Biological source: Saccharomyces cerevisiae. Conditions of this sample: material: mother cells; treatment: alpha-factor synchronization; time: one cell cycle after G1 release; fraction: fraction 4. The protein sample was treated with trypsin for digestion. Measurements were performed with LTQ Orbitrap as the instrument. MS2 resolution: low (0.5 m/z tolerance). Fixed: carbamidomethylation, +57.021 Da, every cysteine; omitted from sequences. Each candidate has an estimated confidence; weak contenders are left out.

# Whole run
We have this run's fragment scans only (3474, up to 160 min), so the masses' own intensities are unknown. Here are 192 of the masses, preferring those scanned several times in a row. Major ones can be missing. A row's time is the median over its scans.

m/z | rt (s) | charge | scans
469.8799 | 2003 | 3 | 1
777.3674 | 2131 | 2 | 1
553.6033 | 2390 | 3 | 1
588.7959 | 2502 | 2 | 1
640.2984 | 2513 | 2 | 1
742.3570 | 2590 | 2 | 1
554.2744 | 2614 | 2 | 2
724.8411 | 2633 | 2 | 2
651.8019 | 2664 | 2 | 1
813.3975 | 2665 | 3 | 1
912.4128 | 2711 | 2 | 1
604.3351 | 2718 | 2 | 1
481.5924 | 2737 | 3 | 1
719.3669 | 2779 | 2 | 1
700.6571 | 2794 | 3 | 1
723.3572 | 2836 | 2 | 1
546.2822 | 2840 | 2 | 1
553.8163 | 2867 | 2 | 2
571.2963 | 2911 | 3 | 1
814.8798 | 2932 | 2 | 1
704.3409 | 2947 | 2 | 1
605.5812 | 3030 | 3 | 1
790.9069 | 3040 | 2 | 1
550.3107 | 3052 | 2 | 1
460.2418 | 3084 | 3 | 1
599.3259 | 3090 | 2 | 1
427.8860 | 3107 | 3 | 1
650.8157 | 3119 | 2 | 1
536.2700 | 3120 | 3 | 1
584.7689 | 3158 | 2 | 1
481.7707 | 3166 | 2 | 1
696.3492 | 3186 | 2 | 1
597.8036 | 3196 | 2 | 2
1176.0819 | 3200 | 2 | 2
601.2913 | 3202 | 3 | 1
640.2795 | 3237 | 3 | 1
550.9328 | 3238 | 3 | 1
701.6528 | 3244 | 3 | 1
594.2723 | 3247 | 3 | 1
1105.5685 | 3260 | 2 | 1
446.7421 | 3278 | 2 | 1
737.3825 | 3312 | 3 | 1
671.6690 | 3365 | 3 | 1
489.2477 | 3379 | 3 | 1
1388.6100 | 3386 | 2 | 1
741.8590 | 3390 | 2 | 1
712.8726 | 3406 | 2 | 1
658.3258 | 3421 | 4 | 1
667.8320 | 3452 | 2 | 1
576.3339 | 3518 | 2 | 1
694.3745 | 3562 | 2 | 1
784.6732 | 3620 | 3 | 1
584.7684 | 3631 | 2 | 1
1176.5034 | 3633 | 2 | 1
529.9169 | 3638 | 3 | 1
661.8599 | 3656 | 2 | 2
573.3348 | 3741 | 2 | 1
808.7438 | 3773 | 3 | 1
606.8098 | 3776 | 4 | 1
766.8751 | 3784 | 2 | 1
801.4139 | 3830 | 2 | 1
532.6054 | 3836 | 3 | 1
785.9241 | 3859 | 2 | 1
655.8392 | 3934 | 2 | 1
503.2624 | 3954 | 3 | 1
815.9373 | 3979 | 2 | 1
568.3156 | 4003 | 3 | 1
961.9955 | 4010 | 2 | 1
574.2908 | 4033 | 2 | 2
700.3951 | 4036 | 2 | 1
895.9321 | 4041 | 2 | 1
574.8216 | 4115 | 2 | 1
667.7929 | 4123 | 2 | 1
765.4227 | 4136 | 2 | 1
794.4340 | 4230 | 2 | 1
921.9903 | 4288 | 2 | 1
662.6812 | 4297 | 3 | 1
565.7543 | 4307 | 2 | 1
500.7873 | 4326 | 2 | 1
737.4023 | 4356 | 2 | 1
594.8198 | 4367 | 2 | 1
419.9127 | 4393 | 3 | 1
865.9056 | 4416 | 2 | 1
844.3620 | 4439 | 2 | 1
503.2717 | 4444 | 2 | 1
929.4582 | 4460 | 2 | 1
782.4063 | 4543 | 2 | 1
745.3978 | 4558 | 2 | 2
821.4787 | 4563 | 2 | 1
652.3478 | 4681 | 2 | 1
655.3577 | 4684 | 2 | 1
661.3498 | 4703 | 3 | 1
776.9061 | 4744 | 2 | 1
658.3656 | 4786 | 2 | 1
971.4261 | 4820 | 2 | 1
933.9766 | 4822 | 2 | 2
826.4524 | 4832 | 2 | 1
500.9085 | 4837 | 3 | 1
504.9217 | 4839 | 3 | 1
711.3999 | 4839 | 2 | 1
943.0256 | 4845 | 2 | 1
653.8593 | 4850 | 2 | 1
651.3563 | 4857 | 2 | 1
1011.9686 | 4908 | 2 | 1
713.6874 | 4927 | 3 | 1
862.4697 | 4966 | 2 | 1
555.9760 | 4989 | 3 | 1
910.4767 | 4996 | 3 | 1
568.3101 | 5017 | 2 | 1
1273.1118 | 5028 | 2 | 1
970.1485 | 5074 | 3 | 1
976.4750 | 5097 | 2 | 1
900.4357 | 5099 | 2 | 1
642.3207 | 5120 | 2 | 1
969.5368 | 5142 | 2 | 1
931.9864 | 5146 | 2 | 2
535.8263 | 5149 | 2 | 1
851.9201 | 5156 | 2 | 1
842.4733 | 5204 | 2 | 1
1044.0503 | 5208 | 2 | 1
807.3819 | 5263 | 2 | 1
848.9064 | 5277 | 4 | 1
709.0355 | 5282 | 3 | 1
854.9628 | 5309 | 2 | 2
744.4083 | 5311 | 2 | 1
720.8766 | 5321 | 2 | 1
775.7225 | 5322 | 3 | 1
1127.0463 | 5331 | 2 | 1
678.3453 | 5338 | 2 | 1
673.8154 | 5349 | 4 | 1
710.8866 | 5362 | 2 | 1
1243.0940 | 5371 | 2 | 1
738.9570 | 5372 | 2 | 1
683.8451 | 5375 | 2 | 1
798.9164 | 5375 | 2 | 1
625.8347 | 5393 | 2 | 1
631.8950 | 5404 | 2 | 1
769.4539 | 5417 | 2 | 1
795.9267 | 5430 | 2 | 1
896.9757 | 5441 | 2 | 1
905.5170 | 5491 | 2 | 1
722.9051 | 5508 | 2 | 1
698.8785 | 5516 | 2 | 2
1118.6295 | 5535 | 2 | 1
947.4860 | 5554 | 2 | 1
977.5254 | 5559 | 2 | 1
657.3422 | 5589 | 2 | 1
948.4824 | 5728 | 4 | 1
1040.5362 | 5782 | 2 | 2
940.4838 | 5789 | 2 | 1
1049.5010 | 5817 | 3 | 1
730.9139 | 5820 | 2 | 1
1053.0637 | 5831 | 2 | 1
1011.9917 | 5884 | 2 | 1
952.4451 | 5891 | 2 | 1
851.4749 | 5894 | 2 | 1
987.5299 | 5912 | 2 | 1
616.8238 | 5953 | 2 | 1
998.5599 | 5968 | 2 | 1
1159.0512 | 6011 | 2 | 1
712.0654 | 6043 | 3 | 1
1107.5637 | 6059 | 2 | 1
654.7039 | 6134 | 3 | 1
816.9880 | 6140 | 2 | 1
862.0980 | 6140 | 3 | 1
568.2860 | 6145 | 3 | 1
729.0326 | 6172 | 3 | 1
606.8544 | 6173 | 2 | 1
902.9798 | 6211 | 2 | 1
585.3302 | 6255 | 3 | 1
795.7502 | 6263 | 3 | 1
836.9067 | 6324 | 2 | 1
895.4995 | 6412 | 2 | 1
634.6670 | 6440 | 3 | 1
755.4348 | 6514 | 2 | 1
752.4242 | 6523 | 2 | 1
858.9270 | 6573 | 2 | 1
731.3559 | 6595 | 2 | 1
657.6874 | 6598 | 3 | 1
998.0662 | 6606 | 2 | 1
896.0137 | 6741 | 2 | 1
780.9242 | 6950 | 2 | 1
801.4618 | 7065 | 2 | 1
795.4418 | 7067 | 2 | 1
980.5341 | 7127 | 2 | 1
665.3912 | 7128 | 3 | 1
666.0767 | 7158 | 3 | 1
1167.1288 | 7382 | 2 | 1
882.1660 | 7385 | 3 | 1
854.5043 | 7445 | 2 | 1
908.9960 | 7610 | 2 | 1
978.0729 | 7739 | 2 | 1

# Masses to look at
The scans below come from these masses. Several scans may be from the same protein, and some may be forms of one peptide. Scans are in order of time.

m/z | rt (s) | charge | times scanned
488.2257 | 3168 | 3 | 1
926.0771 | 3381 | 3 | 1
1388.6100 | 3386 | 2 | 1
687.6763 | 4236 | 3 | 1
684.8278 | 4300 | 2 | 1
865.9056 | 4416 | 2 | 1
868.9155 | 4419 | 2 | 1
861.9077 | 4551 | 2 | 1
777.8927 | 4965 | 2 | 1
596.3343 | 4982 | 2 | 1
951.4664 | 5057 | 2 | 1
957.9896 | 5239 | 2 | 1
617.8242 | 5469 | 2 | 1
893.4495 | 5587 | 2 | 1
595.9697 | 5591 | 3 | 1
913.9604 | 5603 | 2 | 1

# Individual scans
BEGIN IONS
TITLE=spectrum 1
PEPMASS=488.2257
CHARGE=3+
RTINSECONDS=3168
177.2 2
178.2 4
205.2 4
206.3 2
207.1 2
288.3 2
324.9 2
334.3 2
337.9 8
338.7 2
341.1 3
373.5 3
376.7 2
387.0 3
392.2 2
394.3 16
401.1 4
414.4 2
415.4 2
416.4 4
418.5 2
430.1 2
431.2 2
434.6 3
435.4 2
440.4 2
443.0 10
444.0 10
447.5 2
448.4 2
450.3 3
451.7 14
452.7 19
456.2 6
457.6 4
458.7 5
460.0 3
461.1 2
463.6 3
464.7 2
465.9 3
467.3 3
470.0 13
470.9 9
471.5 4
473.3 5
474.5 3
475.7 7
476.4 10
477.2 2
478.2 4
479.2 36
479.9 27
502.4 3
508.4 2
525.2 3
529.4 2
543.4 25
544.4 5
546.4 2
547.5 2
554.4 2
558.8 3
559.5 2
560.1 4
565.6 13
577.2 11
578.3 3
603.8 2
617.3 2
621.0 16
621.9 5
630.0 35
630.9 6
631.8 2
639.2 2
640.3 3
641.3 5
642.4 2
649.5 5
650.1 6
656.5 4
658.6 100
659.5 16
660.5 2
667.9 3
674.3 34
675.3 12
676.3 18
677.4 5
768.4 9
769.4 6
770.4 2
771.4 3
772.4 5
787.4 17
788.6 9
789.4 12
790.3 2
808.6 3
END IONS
Labelled peaks:
m/z 456.2: y4
m/z 543.4: y5
m/z 674.3: y6
m/z 787.4: y7
m/z 394.3: y7++
m/z 565.6: y10++
m/z 630.0: y11++
m/z 658.6: y12++
m/z 205.2: b2
m/z 577.2: b5
m/z 676.3: b6
m/z 789.4: b7
m/z 525.2: y5-H2O
m/z 621.0: y11-H2O++
m/z 451.7: b8-H2O++
m/z 544.4: y5 iso1
m/z 578.3: b5 iso1
m/z 675.3: y6 iso1
m/z 677.4: b6 iso1
m/z 790.3: b7 iso1
Leading candidate: FGENEVIMSDHGK
Probability: 99%
Other contenders: none found
From: Transcriptional activator/repressor GIS1 (GIS1, Q03833)

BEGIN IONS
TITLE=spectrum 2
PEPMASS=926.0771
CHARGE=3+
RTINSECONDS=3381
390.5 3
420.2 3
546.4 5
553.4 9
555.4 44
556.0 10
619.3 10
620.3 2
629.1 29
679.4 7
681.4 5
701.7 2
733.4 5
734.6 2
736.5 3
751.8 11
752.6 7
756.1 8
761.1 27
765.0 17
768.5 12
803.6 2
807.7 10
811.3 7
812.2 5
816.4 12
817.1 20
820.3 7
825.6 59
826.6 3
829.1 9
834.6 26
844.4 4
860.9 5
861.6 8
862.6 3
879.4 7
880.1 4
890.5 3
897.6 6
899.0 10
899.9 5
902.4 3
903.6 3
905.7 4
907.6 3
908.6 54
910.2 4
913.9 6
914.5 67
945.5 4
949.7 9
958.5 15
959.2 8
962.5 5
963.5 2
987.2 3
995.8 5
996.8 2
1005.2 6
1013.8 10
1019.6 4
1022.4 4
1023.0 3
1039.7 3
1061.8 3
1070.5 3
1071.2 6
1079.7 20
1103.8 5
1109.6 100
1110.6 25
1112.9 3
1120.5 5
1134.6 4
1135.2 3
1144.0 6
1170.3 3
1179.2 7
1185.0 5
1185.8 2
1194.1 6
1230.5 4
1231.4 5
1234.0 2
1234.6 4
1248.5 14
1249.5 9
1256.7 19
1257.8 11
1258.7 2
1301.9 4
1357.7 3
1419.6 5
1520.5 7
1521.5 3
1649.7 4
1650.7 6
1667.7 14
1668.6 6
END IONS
Labelled peaks:
m/z 553.4: y4
m/z 681.4: y5
m/z 768.5: y6
m/z 897.6: y7
m/z 1109.6: y9
m/z 555.4: y9++
m/z 1256.7: y10
m/z 629.1: y10++
m/z 1357.7: y11
m/z 679.4: y11++
m/z 736.5: y12++
m/z 765.0: y13++
m/z 829.1: y14++
m/z 958.5: y17++
m/z 1079.7: y19++
m/z 1179.2: y21++
m/z 420.2: b3
m/z 619.3: b5
m/z 733.4: b6
m/z 861.6: b7
m/z 962.5: b8
m/z 1019.6: b9
m/z 1120.5: b10
m/z 1248.5: b11
m/z 761.1: b14++
m/z 1667.7: b15
m/z 834.6: b15++
m/z 1194.1: b21++
m/z 899.0: y16-H2O++
m/z 949.7: y17-H2O++
m/z 844.4: b7-NH3
m/z 945.5: b8-NH3
m/z 751.8: b14-H2O++
m/z 825.6: b15-H2O++
m/z 620.3: b5 iso1
m/z 734.6: b6 iso1
m/z 862.6: b7 iso1
m/z 963.5: b8 iso1
m/z 1110.6: y9 iso1
m/z 1249.5: b11 iso1
m/z 1257.8: y10 iso1
m/z 1668.6: b15 iso1
Leading candidate: YQQAQNQTGTQGNTFPDESQYQSR
Probability: 99%
Other contenders: none found
From: Serine/threonine-protein kinase AKL1 (AKL1, P38080)

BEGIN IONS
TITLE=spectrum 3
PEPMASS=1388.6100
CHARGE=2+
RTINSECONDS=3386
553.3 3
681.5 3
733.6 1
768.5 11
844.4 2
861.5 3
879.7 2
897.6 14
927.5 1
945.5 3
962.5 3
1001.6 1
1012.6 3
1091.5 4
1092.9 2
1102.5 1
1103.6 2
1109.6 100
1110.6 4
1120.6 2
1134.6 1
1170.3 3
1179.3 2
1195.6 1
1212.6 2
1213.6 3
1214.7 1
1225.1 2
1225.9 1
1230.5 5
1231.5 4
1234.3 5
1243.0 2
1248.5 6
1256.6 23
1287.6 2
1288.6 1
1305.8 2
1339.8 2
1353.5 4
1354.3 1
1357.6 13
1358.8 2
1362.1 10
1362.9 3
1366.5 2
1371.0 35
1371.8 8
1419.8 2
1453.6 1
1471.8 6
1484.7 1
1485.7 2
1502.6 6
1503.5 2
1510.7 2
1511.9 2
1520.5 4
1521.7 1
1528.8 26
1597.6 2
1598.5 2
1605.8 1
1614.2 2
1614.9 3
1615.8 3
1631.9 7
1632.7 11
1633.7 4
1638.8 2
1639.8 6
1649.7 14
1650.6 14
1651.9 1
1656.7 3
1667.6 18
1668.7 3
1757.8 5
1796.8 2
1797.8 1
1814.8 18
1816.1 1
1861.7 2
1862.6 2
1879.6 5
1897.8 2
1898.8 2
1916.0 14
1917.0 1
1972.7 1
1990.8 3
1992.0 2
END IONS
Same neutral mass as scan 2, in a different charge state and at about the same time. Recurring here: that scan's b15, y4, y5, y6, y7, y9, y10 and y11.
Labelled peaks:
m/z 553.3: y4
m/z 681.5: y5
m/z 768.5: y6
m/z 897.6: y7
m/z 1012.6: y8
m/z 1109.6: y9
m/z 1256.6: y10
m/z 1357.6: y11
m/z 1471.8: y12
m/z 1528.8: y13
m/z 1656.7: y14
m/z 1757.8: y15
m/z 1814.8: y16
m/z 1916.0: y17
m/z 1243.0: y22++
m/z 861.5: b7
m/z 962.5: b8
m/z 1248.5: b11
m/z 1419.8: b13
m/z 1520.5: b14
m/z 1667.6: b15
m/z 1091.5: y9-H2O
m/z 1510.7: y13-H2O
m/z 1638.8: y14-H2O
m/z 1796.8: y16-H2O
m/z 1897.8: y17-H2O
m/z 945.5: b8-NH3
m/z 1103.6: b10-NH3
m/z 1230.5: b11-H2O
m/z 1502.6: b14-H2O
m/z 1649.7: b15-H2O
m/z 1990.8: b18-H2O
m/z 1110.6: y9 iso1
m/z 1503.5: b14-H2O iso1
m/z 1511.9: y13-H2O iso1
m/z 1521.7: b14 iso1
m/z 1650.6: b15-H2O iso1
m/z 1668.7: b15 iso1
m/z 1917.0: y17 iso1
Leading candidate: YQQAQNQTGTQGNTFPDESQYQSR
Probability: 99%
Other contenders: none found
From: Serine/threonine-protein kinase AKL1 (AKL1, P38080)

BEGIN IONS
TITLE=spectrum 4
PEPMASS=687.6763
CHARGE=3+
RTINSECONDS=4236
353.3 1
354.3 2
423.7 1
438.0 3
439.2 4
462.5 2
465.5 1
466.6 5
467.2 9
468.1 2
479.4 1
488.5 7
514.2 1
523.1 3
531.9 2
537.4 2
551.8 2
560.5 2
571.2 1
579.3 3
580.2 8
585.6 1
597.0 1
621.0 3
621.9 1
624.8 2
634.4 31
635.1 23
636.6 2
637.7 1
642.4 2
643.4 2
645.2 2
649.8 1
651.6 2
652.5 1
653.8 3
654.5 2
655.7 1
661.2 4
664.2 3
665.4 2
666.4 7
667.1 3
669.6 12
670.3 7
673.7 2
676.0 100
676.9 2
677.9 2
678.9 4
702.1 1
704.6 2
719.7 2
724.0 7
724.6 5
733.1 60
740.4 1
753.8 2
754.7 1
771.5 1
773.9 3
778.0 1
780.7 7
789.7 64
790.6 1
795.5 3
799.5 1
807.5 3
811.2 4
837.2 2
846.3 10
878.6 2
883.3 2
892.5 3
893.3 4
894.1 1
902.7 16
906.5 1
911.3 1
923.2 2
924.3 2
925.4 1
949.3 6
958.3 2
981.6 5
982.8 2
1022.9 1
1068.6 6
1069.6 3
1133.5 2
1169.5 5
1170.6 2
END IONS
Labelled peaks:
m/z 537.4: y4
m/z 666.4: y5
m/z 795.5: y6
m/z 981.6: y8
m/z 1068.6: y9
m/z 1169.5: y10
m/z 733.1: y13++
m/z 789.7: y14++
m/z 846.3: y15++
m/z 902.7: y16++
m/z 892.5: b8
m/z 354.3: b3-NH3
m/z 467.2: b4-NH3
m/z 468.1: b4-NH3 iso1
m/z 982.8: y8 iso1
m/z 1069.6: y9 iso1
m/z 1170.6: y10 iso1
Leading candidate: QELIIGTHTSGEEENYLK
Probability: 99%
Other contenders: none found
From: Histone acetyltransferase type B subunit 2 (HAT2, P39984)

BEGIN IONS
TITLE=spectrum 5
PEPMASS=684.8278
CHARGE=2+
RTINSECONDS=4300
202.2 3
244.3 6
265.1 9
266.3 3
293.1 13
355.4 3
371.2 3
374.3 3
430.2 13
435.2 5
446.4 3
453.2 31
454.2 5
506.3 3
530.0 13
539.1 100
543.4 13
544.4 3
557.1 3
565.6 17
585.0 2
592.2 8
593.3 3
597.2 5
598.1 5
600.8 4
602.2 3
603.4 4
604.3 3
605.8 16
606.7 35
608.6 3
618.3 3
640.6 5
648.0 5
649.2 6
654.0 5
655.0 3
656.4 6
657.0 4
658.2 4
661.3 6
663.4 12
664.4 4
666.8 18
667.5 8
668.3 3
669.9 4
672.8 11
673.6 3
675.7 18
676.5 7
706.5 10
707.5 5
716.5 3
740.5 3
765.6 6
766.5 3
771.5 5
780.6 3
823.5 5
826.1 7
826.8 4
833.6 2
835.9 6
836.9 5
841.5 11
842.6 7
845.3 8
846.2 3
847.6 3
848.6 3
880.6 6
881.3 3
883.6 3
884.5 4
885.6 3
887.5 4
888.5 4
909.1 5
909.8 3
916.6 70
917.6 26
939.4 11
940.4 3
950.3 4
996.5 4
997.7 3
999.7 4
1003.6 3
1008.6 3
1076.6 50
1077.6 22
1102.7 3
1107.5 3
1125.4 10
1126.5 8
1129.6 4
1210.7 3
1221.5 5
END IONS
Labelled peaks:
m/z 244.3: y2
m/z 430.2: y4
m/z 543.4: y5
m/z 706.5: y6
m/z 916.6: y8
m/z 1076.6: y9
m/z 539.1: y9++
m/z 293.1: b2
m/z 453.2: b3
m/z 663.4: b5
m/z 939.4: b7
m/z 996.5: b8
m/z 1125.4: b9
m/z 530.0: y9-H2O++
m/z 435.2: b3-H2O
m/z 1107.5: b9-H2O
m/z 265.1: a2
m/z 675.7: parent-H2O++
m/z 454.2: b3 iso1
m/z 544.4: y5 iso1
m/z 664.4: b5 iso1
m/z 707.5: y6 iso1
m/z 917.6: y8 iso1
m/z 940.4: b7 iso1
m/z 997.7: b8 iso1
m/z 1077.6: y9 iso1
m/z 1126.5: b9 iso1
Leading candidate: YECPLYIGEPK
Probability: 99%
Other contenders: none found
From: Dihydrosphingosine 1-phosphate phosphatase LCB3 (LCB3, P47013)

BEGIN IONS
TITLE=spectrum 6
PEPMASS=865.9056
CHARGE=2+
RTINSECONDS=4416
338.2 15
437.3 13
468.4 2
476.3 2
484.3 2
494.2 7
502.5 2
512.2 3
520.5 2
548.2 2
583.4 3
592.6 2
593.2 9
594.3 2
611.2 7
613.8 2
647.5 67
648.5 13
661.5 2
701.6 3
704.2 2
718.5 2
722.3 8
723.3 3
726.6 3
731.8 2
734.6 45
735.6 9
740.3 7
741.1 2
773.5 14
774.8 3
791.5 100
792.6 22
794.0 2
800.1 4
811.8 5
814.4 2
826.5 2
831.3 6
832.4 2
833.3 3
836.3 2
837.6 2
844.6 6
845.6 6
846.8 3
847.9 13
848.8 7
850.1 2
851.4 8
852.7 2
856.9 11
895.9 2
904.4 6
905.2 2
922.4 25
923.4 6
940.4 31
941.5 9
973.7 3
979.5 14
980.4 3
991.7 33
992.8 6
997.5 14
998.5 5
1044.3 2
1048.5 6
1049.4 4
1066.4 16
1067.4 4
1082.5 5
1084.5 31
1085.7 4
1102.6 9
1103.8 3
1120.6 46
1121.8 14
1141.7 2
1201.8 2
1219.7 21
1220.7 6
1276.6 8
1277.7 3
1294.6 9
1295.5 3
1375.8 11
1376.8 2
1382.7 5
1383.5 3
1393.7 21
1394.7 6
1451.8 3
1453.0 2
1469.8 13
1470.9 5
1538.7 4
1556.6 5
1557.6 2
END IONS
Labelled peaks:
m/z 338.2: y2
m/z 437.3: y3
m/z 647.5: y5
m/z 734.6: y6
m/z 791.5: y7
m/z 991.7: y9
m/z 1120.6: y10
m/z 1219.7: y11
m/z 1382.7: y12
m/z 1469.8: y13
m/z 512.2: b4
m/z 611.2: b5
m/z 740.3: b6
m/z 940.4: b8
m/z 997.5: b9
m/z 1084.5: b10
m/z 1294.6: b12
m/z 1393.7: b13
m/z 1556.6: b14
m/z 773.5: y7-H2O
m/z 844.6: y8-H2O
m/z 845.6: y8-NH3
m/z 1102.6: y10-H2O
m/z 1201.8: y11-H2O
m/z 1451.8: y13-H2O
m/z 494.2: b4-H2O
m/z 593.2: b5-H2O
m/z 722.3: b6-H2O
m/z 851.4: b7-H2O
m/z 922.4: b8-H2O
m/z 979.5: b9-H2O
m/z 1066.4: b10-H2O
m/z 1276.6: b12-H2O
m/z 1375.8: b13-H2O
m/z 1538.7: b14-H2O
m/z 583.4: a5
m/z 856.9: parent-H2O++
m/z 594.3: b5-H2O iso1
m/z 648.5: y5 iso1
m/z 792.6: y7 iso1
m/z 846.8: y8-NH3 iso1
m/z 923.4: b8-H2O iso1
m/z 941.5: b8 iso1
m/z 980.4: b9-H2O iso1
m/z 992.8: y9 iso1
m/z 998.5: b9 iso1
m/z 1067.4: b10-H2O iso1
m/z 1103.8: y10-H2O iso1
m/z 1220.7: y11 iso1
m/z 1277.7: b12-H2O iso1
m/z 1295.5: b12 iso1
m/z 1376.8: b13-H2O iso1
m/z 1383.5: y12 iso1
m/z 1394.7: b13 iso1
m/z 1470.9: y13 iso1
m/z 1557.6: b14 iso1
Leading candidate: TCSYVEEAGSPLVYR
Probability: 99%
Other contenders: none found
From: DNA-directed RNA polymerase II subunit RPB9 (RPB9, P27999)

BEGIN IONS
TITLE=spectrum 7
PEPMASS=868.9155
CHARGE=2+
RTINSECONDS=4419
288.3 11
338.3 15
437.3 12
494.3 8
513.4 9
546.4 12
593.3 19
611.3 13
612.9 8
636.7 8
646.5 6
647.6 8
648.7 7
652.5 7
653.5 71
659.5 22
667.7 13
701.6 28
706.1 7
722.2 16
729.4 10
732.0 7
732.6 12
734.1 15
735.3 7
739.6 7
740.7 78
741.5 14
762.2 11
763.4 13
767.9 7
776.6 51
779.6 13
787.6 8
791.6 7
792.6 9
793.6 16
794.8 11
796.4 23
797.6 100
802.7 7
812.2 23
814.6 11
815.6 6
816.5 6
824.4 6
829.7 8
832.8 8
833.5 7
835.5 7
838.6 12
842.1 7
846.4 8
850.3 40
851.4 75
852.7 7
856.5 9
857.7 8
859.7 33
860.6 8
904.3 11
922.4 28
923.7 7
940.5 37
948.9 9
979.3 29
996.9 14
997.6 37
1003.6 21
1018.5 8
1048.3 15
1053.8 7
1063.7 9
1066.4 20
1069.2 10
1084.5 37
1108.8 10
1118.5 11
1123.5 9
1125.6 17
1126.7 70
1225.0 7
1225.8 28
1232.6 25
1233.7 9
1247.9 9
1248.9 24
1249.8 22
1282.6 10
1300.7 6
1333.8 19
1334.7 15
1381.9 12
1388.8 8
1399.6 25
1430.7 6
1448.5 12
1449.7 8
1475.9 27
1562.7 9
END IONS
Against scan 6, this peptide measures about 6.02 Da heavier. Recurring here: scan 6's b5, b8 and b10. Shifted by that mass: scan 6's y5 to 653.5, y6 to 740.7, y7 to 797.6, y9 to 997.6, y10 to 1126.7.
Labelled peaks:
m/z 653.5: y5
m/z 740.7: y6
m/z 797.6: y7
m/z 997.6: y9
m/z 1126.7: y10
m/z 1225.8: y11
m/z 1388.8: y12
m/z 1475.9: y13
m/z 611.3: b5
m/z 940.5: b8
m/z 1084.5: b10
m/z 779.6: y7-H2O
m/z 494.3: b4-H2O
m/z 593.3: b5-H2O
m/z 851.4: b7-H2O
m/z 922.4: b8-H2O
m/z 1066.4: b10-H2O
m/z 859.7: parent-H2O++
Leading candidate: TCSYVEEAGSPLVYR[Label:13C(6)]
Probability: 99%
Other contenders: none found
From: DNA-directed RNA polymerase II subunit RPB9 (RPB9, P27999)

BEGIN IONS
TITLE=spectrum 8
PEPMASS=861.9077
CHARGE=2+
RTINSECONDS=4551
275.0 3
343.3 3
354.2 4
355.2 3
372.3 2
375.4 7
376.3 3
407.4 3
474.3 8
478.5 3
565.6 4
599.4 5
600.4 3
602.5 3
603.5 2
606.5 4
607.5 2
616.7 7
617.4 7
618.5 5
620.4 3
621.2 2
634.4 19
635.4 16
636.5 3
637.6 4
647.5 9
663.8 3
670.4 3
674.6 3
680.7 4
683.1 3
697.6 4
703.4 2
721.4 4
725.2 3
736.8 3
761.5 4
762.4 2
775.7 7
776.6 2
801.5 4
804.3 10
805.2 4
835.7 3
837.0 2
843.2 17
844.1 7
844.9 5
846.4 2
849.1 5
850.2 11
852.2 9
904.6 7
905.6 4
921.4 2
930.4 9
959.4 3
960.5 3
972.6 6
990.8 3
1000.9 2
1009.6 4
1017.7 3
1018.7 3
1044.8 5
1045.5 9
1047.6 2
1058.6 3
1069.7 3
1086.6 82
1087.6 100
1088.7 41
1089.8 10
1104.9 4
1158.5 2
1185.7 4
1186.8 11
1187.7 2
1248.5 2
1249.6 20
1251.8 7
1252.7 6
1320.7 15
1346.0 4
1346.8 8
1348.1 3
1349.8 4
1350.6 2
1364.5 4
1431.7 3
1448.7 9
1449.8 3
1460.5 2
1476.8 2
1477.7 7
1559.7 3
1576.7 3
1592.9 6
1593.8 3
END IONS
Labelled peaks:
m/z 478.5: y4
m/z 565.6: y5
m/z 843.2: y7
m/z 972.6: y8
m/z 1086.6: y9
m/z 1249.6: y10
m/z 1320.7: y11
m/z 1448.7: y12
m/z 275.0: b2
m/z 474.3: b4
m/z 1158.5: b9
m/z 1431.7: y12-NH3
m/z 844.1: y7 iso1
m/z 1449.8: y12 iso1
Leading candidate: NCQAYNEYDSLIVK[Label:13C(6)]
Probability: 99%
Other contenders: none found
From: Chromatin structure-remodeling complex subunit RSC4 (RSC4, Q02206)

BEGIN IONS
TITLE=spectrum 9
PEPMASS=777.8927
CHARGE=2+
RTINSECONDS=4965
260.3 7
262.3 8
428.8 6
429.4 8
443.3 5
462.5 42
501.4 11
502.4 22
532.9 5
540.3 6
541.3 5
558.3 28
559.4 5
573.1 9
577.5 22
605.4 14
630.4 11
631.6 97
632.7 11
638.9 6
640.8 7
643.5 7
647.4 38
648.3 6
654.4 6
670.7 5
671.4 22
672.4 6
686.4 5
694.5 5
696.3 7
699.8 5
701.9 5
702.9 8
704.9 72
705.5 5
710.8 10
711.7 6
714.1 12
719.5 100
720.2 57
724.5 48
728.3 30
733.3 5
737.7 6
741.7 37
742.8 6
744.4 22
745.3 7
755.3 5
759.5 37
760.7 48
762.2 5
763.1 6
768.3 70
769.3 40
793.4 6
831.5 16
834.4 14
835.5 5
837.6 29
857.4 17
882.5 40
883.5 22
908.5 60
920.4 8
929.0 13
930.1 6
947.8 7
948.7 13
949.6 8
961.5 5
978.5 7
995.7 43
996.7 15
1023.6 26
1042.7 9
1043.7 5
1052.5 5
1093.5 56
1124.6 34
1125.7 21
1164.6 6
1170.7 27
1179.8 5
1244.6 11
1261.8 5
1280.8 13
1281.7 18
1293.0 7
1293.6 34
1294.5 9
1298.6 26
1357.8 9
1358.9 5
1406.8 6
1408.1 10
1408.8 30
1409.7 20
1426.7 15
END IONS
Labelled peaks:
m/z 262.3: y2
m/z 462.5: y4
m/z 724.5: y6
m/z 837.6: y7
m/z 908.5: y8
m/z 1023.6: y9
m/z 1170.7: y10
m/z 1426.7: y12
m/z 714.1: y12++
m/z 647.4: b5
m/z 831.5: b7
m/z 978.5: b8
m/z 1293.6: b11
m/z 1408.8: b12
m/z 1280.8: y11-H2O
m/z 1281.7: y11-NH3
m/z 630.4: b5-NH3
m/z 961.5: b8-NH3
m/z 704.9: b12++ or y12-H2O++
m/z 648.3: b5 iso1
m/z 1294.5: b11 iso1
m/z 1409.7: b12 iso1
Leading candidate: KQQFDAIFDSLDK
Probability: 99%
Other contenders: none found
From: EH domain-containing and endocytosis protein 1 (EDE1, P34216)

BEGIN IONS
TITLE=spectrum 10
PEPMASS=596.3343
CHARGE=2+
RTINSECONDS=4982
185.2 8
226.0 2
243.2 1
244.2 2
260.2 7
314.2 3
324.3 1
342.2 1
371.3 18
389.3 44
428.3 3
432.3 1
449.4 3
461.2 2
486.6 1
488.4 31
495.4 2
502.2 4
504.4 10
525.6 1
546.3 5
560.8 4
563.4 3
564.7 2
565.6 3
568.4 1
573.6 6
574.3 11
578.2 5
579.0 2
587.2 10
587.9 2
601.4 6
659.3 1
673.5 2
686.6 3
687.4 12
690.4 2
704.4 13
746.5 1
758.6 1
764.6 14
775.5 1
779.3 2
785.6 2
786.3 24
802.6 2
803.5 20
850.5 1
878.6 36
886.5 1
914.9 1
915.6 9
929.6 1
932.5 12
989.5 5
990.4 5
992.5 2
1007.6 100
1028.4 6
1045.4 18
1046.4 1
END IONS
Labelled peaks:
m/z 260.2: y2
m/z 389.3: y3
m/z 488.4: y4
m/z 601.4: y5
m/z 764.6: y6
m/z 878.6: y7
m/z 1007.6: y8
m/z 504.4: y8++
m/z 560.8: y9++
m/z 185.2: b2
m/z 314.2: b3
m/z 428.3: b4
m/z 704.4: b6
m/z 803.5: b7
m/z 932.5: b8
m/z 371.3: y3-H2O
m/z 989.5: y8-H2O
m/z 574.3: b5-NH3
m/z 687.4: b6-NH3
m/z 915.6: b8-NH3
m/z 563.4: a5
m/z 587.2: parent-H2O++
Leading candidate: AIENYLVELK
Probability: 99%
Other contenders: none found
From: Methionine--tRNA ligase, cytoplasmic (MES1, P00958)

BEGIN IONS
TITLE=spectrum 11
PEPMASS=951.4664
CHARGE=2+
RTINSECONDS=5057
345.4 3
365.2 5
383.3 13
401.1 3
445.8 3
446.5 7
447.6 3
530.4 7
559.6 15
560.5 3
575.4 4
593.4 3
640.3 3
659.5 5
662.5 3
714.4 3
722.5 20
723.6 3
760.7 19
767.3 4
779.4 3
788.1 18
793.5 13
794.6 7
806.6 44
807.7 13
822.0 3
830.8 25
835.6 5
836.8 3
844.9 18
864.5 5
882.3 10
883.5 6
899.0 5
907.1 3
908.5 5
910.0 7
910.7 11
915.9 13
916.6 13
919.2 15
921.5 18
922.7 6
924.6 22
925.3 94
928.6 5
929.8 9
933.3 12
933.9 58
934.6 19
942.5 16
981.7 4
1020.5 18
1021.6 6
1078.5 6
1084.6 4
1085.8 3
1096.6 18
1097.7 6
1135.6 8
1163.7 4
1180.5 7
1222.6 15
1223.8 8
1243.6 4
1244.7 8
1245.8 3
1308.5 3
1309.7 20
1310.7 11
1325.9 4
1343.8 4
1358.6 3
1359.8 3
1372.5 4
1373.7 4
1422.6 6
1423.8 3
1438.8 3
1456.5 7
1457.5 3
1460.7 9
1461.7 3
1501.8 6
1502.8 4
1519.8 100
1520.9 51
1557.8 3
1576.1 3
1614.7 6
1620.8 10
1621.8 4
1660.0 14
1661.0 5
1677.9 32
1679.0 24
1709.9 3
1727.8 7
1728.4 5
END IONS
Labelled peaks:
m/z 530.4: y4
m/z 659.5: y5
m/z 806.6: y6
m/z 921.5: y7
m/z 1020.5: y8
m/z 1135.6: y9
m/z 1222.6: y10
m/z 1309.7: y11
m/z 1519.8: y13
m/z 760.7: y13++
m/z 1620.8: y14
m/z 1677.9: y15
m/z 383.3: b4
m/z 593.4: b6
m/z 767.3: b8
m/z 882.3: b9
m/z 981.7: b10
m/z 1096.6: b11
m/z 1243.6: b12
m/z 1372.5: b13
m/z 1614.7: b15
m/z 1727.8: b16
m/z 559.6: y9-H2O++
m/z 1660.0: y15-H2O
m/z 830.8: y15-H2O++
m/z 365.2: b4-H2O
m/z 575.4: b6-H2O
m/z 662.5: b7-H2O
m/z 1078.5: b11-H2O
m/z 1709.9: b16-H2O
m/z 942.5: parent-H2O++
m/z 807.7: y6 iso1
m/z 883.5: b9 iso1
m/z 922.7: y7 iso1
m/z 1021.6: y8 iso1
m/z 1097.7: b11 iso1
m/z 1223.8: y10 iso1
m/z 1310.7: y11 iso1
m/z 1373.7: b13 iso1
m/z 1520.9: y13 iso1
m/z 1621.8: y14 iso1
m/z 1679.0: y15 iso1
Leading candidate: SHGTPLSSDVDFEEIIR
Probability: 99%
Other contenders: none found
From: Ribosome biogenesis ATPase RIX7 (RIX7, Q07844)

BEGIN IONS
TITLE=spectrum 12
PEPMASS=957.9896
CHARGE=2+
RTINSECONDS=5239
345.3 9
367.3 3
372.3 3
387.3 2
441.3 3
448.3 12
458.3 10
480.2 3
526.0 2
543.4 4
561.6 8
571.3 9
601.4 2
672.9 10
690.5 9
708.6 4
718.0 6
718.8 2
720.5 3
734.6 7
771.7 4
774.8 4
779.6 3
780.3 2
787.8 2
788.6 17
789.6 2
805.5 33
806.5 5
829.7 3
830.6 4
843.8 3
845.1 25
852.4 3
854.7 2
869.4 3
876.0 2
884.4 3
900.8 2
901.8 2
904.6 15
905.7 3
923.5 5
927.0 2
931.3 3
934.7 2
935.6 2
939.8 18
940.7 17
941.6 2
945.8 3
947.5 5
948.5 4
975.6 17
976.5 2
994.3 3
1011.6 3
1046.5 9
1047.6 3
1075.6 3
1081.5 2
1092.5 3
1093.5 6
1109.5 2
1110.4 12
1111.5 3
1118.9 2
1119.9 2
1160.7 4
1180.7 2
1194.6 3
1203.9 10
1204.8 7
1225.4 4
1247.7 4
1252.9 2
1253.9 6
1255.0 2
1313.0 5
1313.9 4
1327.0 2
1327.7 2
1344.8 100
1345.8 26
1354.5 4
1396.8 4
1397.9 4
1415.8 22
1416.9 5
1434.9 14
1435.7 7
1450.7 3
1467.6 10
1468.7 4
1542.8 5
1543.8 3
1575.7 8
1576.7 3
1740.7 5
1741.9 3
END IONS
Labelled peaks:
m/z 448.3: y3
m/z 561.6: y4
m/z 690.5: y5
m/z 805.5: y6
m/z 904.6: y7
m/z 975.6: y8
m/z 1046.5: y9
m/z 1160.7: y10
m/z 1247.7: y11
m/z 1344.8: y12
m/z 672.9: y12++
m/z 1415.8: y13
m/z 788.6: y14++
m/z 845.1: y15++
m/z 571.3: b5
m/z 869.4: b8
m/z 1011.6: b10
m/z 1110.4: b11
m/z 1467.6: b14
m/z 1327.7: y12-NH3
m/z 923.5: b9-NH3
m/z 806.5: y6 iso1
m/z 905.7: y7 iso1
m/z 976.5: y8 iso1
m/z 1047.6: y9 iso1
m/z 1111.5: b11 iso1
m/z 1345.8: y12 iso1
m/z 1416.9: y13 iso1
m/z 1468.7: b14 iso1
Leading candidate: ILICAPSNAAVDEICLR
Probability: 99%
Other contenders: none found
From: Helicase SEN1 (SEN1, Q00416)

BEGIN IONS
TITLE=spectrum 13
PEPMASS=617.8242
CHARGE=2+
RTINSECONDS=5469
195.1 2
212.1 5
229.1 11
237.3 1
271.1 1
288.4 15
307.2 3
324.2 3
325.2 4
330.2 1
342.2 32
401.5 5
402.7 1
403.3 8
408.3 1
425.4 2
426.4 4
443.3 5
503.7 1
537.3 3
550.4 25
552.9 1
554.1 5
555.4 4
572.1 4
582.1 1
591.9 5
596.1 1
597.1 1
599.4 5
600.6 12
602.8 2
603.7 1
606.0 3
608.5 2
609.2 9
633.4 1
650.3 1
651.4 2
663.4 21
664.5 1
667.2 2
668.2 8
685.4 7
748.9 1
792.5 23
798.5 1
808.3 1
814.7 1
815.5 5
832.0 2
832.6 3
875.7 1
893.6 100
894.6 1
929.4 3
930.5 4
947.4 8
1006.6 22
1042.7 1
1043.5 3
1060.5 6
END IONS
Labelled peaks:
m/z 288.4: y2
m/z 403.3: y3
m/z 550.4: y4
m/z 663.4: y5
m/z 792.5: y6
m/z 893.6: y7
m/z 1006.6: y8
m/z 229.1: b2
m/z 342.2: b3
m/z 443.3: b4
m/z 685.4: b6
m/z 832.6: b7
m/z 947.4: b8
m/z 1060.5: b9
m/z 212.1: b2-NH3
m/z 324.2: b3-H2O
m/z 325.2: b3-NH3
m/z 815.5: b7-NH3
m/z 929.4: b8-H2O
m/z 930.5: b8-NH3
m/z 1043.5: b9-NH3
m/z 664.5: y5 iso1
m/z 894.6: y7 iso1
Leading candidate: NNITEIFDIR
Probability: 99%
Other contenders: none found
From: Chromatin structure-remodeling complex subunit RSC4 (RSC4, Q02206)

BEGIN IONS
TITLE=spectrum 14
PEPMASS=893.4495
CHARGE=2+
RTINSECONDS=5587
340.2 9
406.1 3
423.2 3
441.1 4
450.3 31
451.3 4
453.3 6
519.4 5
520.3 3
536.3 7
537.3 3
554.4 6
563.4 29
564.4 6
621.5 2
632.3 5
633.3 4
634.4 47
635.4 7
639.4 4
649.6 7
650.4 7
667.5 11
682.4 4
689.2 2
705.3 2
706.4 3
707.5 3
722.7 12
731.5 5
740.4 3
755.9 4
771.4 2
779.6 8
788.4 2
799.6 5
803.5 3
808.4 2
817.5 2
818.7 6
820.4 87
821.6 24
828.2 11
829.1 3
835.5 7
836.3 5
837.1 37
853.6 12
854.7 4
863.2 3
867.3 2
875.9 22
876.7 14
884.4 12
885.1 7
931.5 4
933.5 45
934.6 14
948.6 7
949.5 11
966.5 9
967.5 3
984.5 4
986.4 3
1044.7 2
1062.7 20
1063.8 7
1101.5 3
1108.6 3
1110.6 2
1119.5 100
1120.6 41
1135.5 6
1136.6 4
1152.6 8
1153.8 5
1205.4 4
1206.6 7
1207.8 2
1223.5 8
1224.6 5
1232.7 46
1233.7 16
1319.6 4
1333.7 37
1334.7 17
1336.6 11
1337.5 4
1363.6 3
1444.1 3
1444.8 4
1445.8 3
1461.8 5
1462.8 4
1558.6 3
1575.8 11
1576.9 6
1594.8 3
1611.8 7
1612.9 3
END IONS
Labelled peaks:
m/z 450.3: y3
m/z 563.4: y4
m/z 634.4: y5
m/z 820.4: y6
m/z 933.5: y7
m/z 1062.7: y8
m/z 1119.5: y9
m/z 1232.7: y10
m/z 1333.7: y11
m/z 1461.8: y12
m/z 1575.8: y13
m/z 837.1: y14++
m/z 453.3: b4
m/z 554.4: b5
m/z 667.5: b6
m/z 853.6: b8
m/z 966.5: b9
m/z 1152.6: b10
m/z 1611.8: b14
m/z 803.5: y6-NH3
m/z 1101.5: y9-H2O
m/z 1444.8: y12-NH3
m/z 722.7: y12-H2O++
m/z 779.6: y13-H2O++
m/z 828.2: y14-H2O++
m/z 536.3: b5-H2O
m/z 649.6: b6-H2O
m/z 650.4: b6-NH3
m/z 706.4: b7-H2O
m/z 835.5: b8-H2O
m/z 948.6: b9-H2O
m/z 949.5: b9-NH3
m/z 1206.6: b11-NH3
m/z 1594.8: b14-NH3
m/z 639.4: a6
m/z 884.4: parent-H2O++
m/z 451.3: y3 iso1
m/z 564.4: y4 iso1
m/z 635.4: y5 iso1
m/z 821.6: y6 iso1
m/z 854.7: b8 iso1
m/z 934.6: y7 iso1
m/z 967.5: b9 iso1
m/z 1063.8: y8 iso1
m/z 1120.6: y9 iso1
m/z 1153.8: b10 iso1
m/z 1207.8: b11-NH3 iso1
m/z 1233.7: y10 iso1
m/z 1334.7: y11 iso1
m/z 1445.8: y12-NH3 iso1
m/z 1462.8: y12 iso1
m/z 1576.9: y13 iso1
m/z 1612.9: b14 iso1
Leading candidate: LPNQTLGEIWALCDR
Probability: 99%
Other contenders: none found
From: EH domain-containing and endocytosis protein 1 (EDE1, P34216)

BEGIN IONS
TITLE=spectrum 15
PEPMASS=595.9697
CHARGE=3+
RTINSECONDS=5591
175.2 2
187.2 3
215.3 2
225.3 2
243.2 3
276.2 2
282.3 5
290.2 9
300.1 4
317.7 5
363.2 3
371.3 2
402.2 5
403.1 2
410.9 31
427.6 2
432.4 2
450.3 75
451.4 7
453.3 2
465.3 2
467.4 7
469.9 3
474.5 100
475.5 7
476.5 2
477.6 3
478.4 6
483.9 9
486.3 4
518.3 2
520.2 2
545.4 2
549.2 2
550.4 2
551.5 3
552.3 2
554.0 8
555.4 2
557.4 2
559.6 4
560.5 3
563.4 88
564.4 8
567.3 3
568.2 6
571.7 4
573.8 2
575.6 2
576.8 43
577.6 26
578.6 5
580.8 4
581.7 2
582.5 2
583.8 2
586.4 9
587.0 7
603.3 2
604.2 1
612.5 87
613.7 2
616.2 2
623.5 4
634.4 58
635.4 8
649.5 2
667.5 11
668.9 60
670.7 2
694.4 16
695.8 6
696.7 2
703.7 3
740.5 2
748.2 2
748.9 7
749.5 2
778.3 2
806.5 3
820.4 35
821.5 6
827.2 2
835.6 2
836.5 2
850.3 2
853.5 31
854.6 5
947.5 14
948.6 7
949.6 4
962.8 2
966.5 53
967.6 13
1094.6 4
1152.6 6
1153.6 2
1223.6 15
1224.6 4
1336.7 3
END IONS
Same neutral mass as scan 14, at another charge and at about the same time. Shared peaks include that scan's b4, b6, b8, b9, y3, y4, y5 and y6.
Labelled peaks:
m/z 290.2: y2
m/z 450.3: y3
m/z 563.4: y4
m/z 282.3: y4++
m/z 634.4: y5
m/z 317.7: y5++
m/z 820.4: y6
m/z 410.9: y6++
m/z 467.4: y7++
m/z 453.3: b4
m/z 667.5: b6
m/z 853.5: b8
m/z 966.5: b9
m/z 483.9: b9++
m/z 576.8: b10++
m/z 1223.6: b11
m/z 612.5: b11++
m/z 1336.7: b12
m/z 668.9: b12++
m/z 806.5: b14++
m/z 545.4: y4-H2O
m/z 451.4: y3 iso1
m/z 564.4: y4 iso1
m/z 635.4: y5 iso1
m/z 821.5: y6 iso1
m/z 854.6: b8 iso1
m/z 967.6: b9 iso1
m/z 1224.6: b11 iso1
Leading candidate: LPNQTLGEIWALCDR
Probability: 99%
Other contenders: none found
From: EH domain-containing and endocytosis protein 1 (EDE1, P34216)

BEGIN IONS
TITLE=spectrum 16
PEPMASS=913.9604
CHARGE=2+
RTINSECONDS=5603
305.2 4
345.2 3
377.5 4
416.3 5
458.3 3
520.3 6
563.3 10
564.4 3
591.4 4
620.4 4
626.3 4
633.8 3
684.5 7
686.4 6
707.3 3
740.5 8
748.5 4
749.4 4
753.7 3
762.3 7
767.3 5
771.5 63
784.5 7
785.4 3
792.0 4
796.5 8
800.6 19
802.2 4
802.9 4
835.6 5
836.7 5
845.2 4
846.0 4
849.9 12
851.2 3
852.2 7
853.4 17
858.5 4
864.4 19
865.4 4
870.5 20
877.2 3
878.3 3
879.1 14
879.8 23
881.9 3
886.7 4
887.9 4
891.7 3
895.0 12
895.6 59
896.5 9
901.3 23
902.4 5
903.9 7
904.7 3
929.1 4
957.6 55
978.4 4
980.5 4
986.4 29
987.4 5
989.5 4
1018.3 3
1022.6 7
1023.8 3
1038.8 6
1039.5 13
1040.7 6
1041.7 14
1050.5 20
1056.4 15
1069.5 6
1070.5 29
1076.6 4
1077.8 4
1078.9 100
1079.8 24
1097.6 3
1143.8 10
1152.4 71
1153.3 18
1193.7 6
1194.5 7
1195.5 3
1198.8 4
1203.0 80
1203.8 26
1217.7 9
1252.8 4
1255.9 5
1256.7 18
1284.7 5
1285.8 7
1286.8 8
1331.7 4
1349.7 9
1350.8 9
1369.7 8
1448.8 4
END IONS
Labelled peaks:
m/z 771.5: y7
m/z 957.6: y8
m/z 1070.5: y9
m/z 1217.7: y10
m/z 1331.7: y11
m/z 800.6: y14++
m/z 849.9: y15++
m/z 870.5: b9
m/z 1056.4: b10
m/z 740.5: b8-NH3
m/z 853.4: b9-NH3
m/z 1039.5: b10-NH3
Leading candidate: GAVGPNNFIWPAEDALR
Probability: 99%
Other contenders: none found
From: Mediator of RNA polymerase II transcription subunit 4 (MED4, Q12343)

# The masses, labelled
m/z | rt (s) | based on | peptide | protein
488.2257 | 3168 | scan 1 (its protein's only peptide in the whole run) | FGENEVIMSDHGK | GIS1 (rests on one peptide)
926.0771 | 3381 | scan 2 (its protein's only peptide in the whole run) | YQQAQNQTGTQGNTFPDESQYQSR | AKL1 (rests on one peptide)
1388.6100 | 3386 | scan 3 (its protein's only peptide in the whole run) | YQQAQNQTGTQGNTFPDESQYQSR | AKL1 (rests on one peptide)
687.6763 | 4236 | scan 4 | QELIIGTHTSGEEENYLK | HAT2
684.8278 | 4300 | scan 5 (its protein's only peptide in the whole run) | YECPLYIGEPK | LCB3 (rests on one peptide)
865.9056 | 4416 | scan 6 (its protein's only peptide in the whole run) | TCSYVEEAGSPLVYR | RPB9 (rests on one peptide)
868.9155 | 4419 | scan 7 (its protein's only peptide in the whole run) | TCSYVEEAGSPLVYR[Label:13C(6)] | RPB9 (rests on one peptide)
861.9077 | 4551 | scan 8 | NCQAYNEYDSLIVK[Label:13C(6)] | RSC4
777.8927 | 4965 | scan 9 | KQQFDAIFDSLDK | EDE1
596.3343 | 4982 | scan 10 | AIENYLVELK | MES1
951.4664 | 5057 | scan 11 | SHGTPLSSDVDFEEIIR | RIX7
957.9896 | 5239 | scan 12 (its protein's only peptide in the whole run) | ILICAPSNAAVDEICLR | SEN1 (rests on one peptide)
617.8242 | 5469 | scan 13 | NNITEIFDIR | RSC4
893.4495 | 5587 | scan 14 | LPNQTLGEIWALCDR | EDE1
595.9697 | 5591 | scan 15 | LPNQTLGEIWALCDR | EDE1
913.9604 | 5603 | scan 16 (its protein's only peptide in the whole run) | GAVGPNNFIWPAEDALR | MED4 (rests on one peptide)

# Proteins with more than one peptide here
- Scans 8 and 13: 2 peptides of Chromatin structure-remodeling complex subunit RSC4 (RSC4, Q02206). These scans cover residues 129-142 and 585-594 of its 625 residues.
- Scans 9, 14 and 15: 2 peptides of EH domain-containing and endocytosis protein 1 (EDE1, P34216). These scans cover residues 167-181 and 278-290 of its 1381 residues.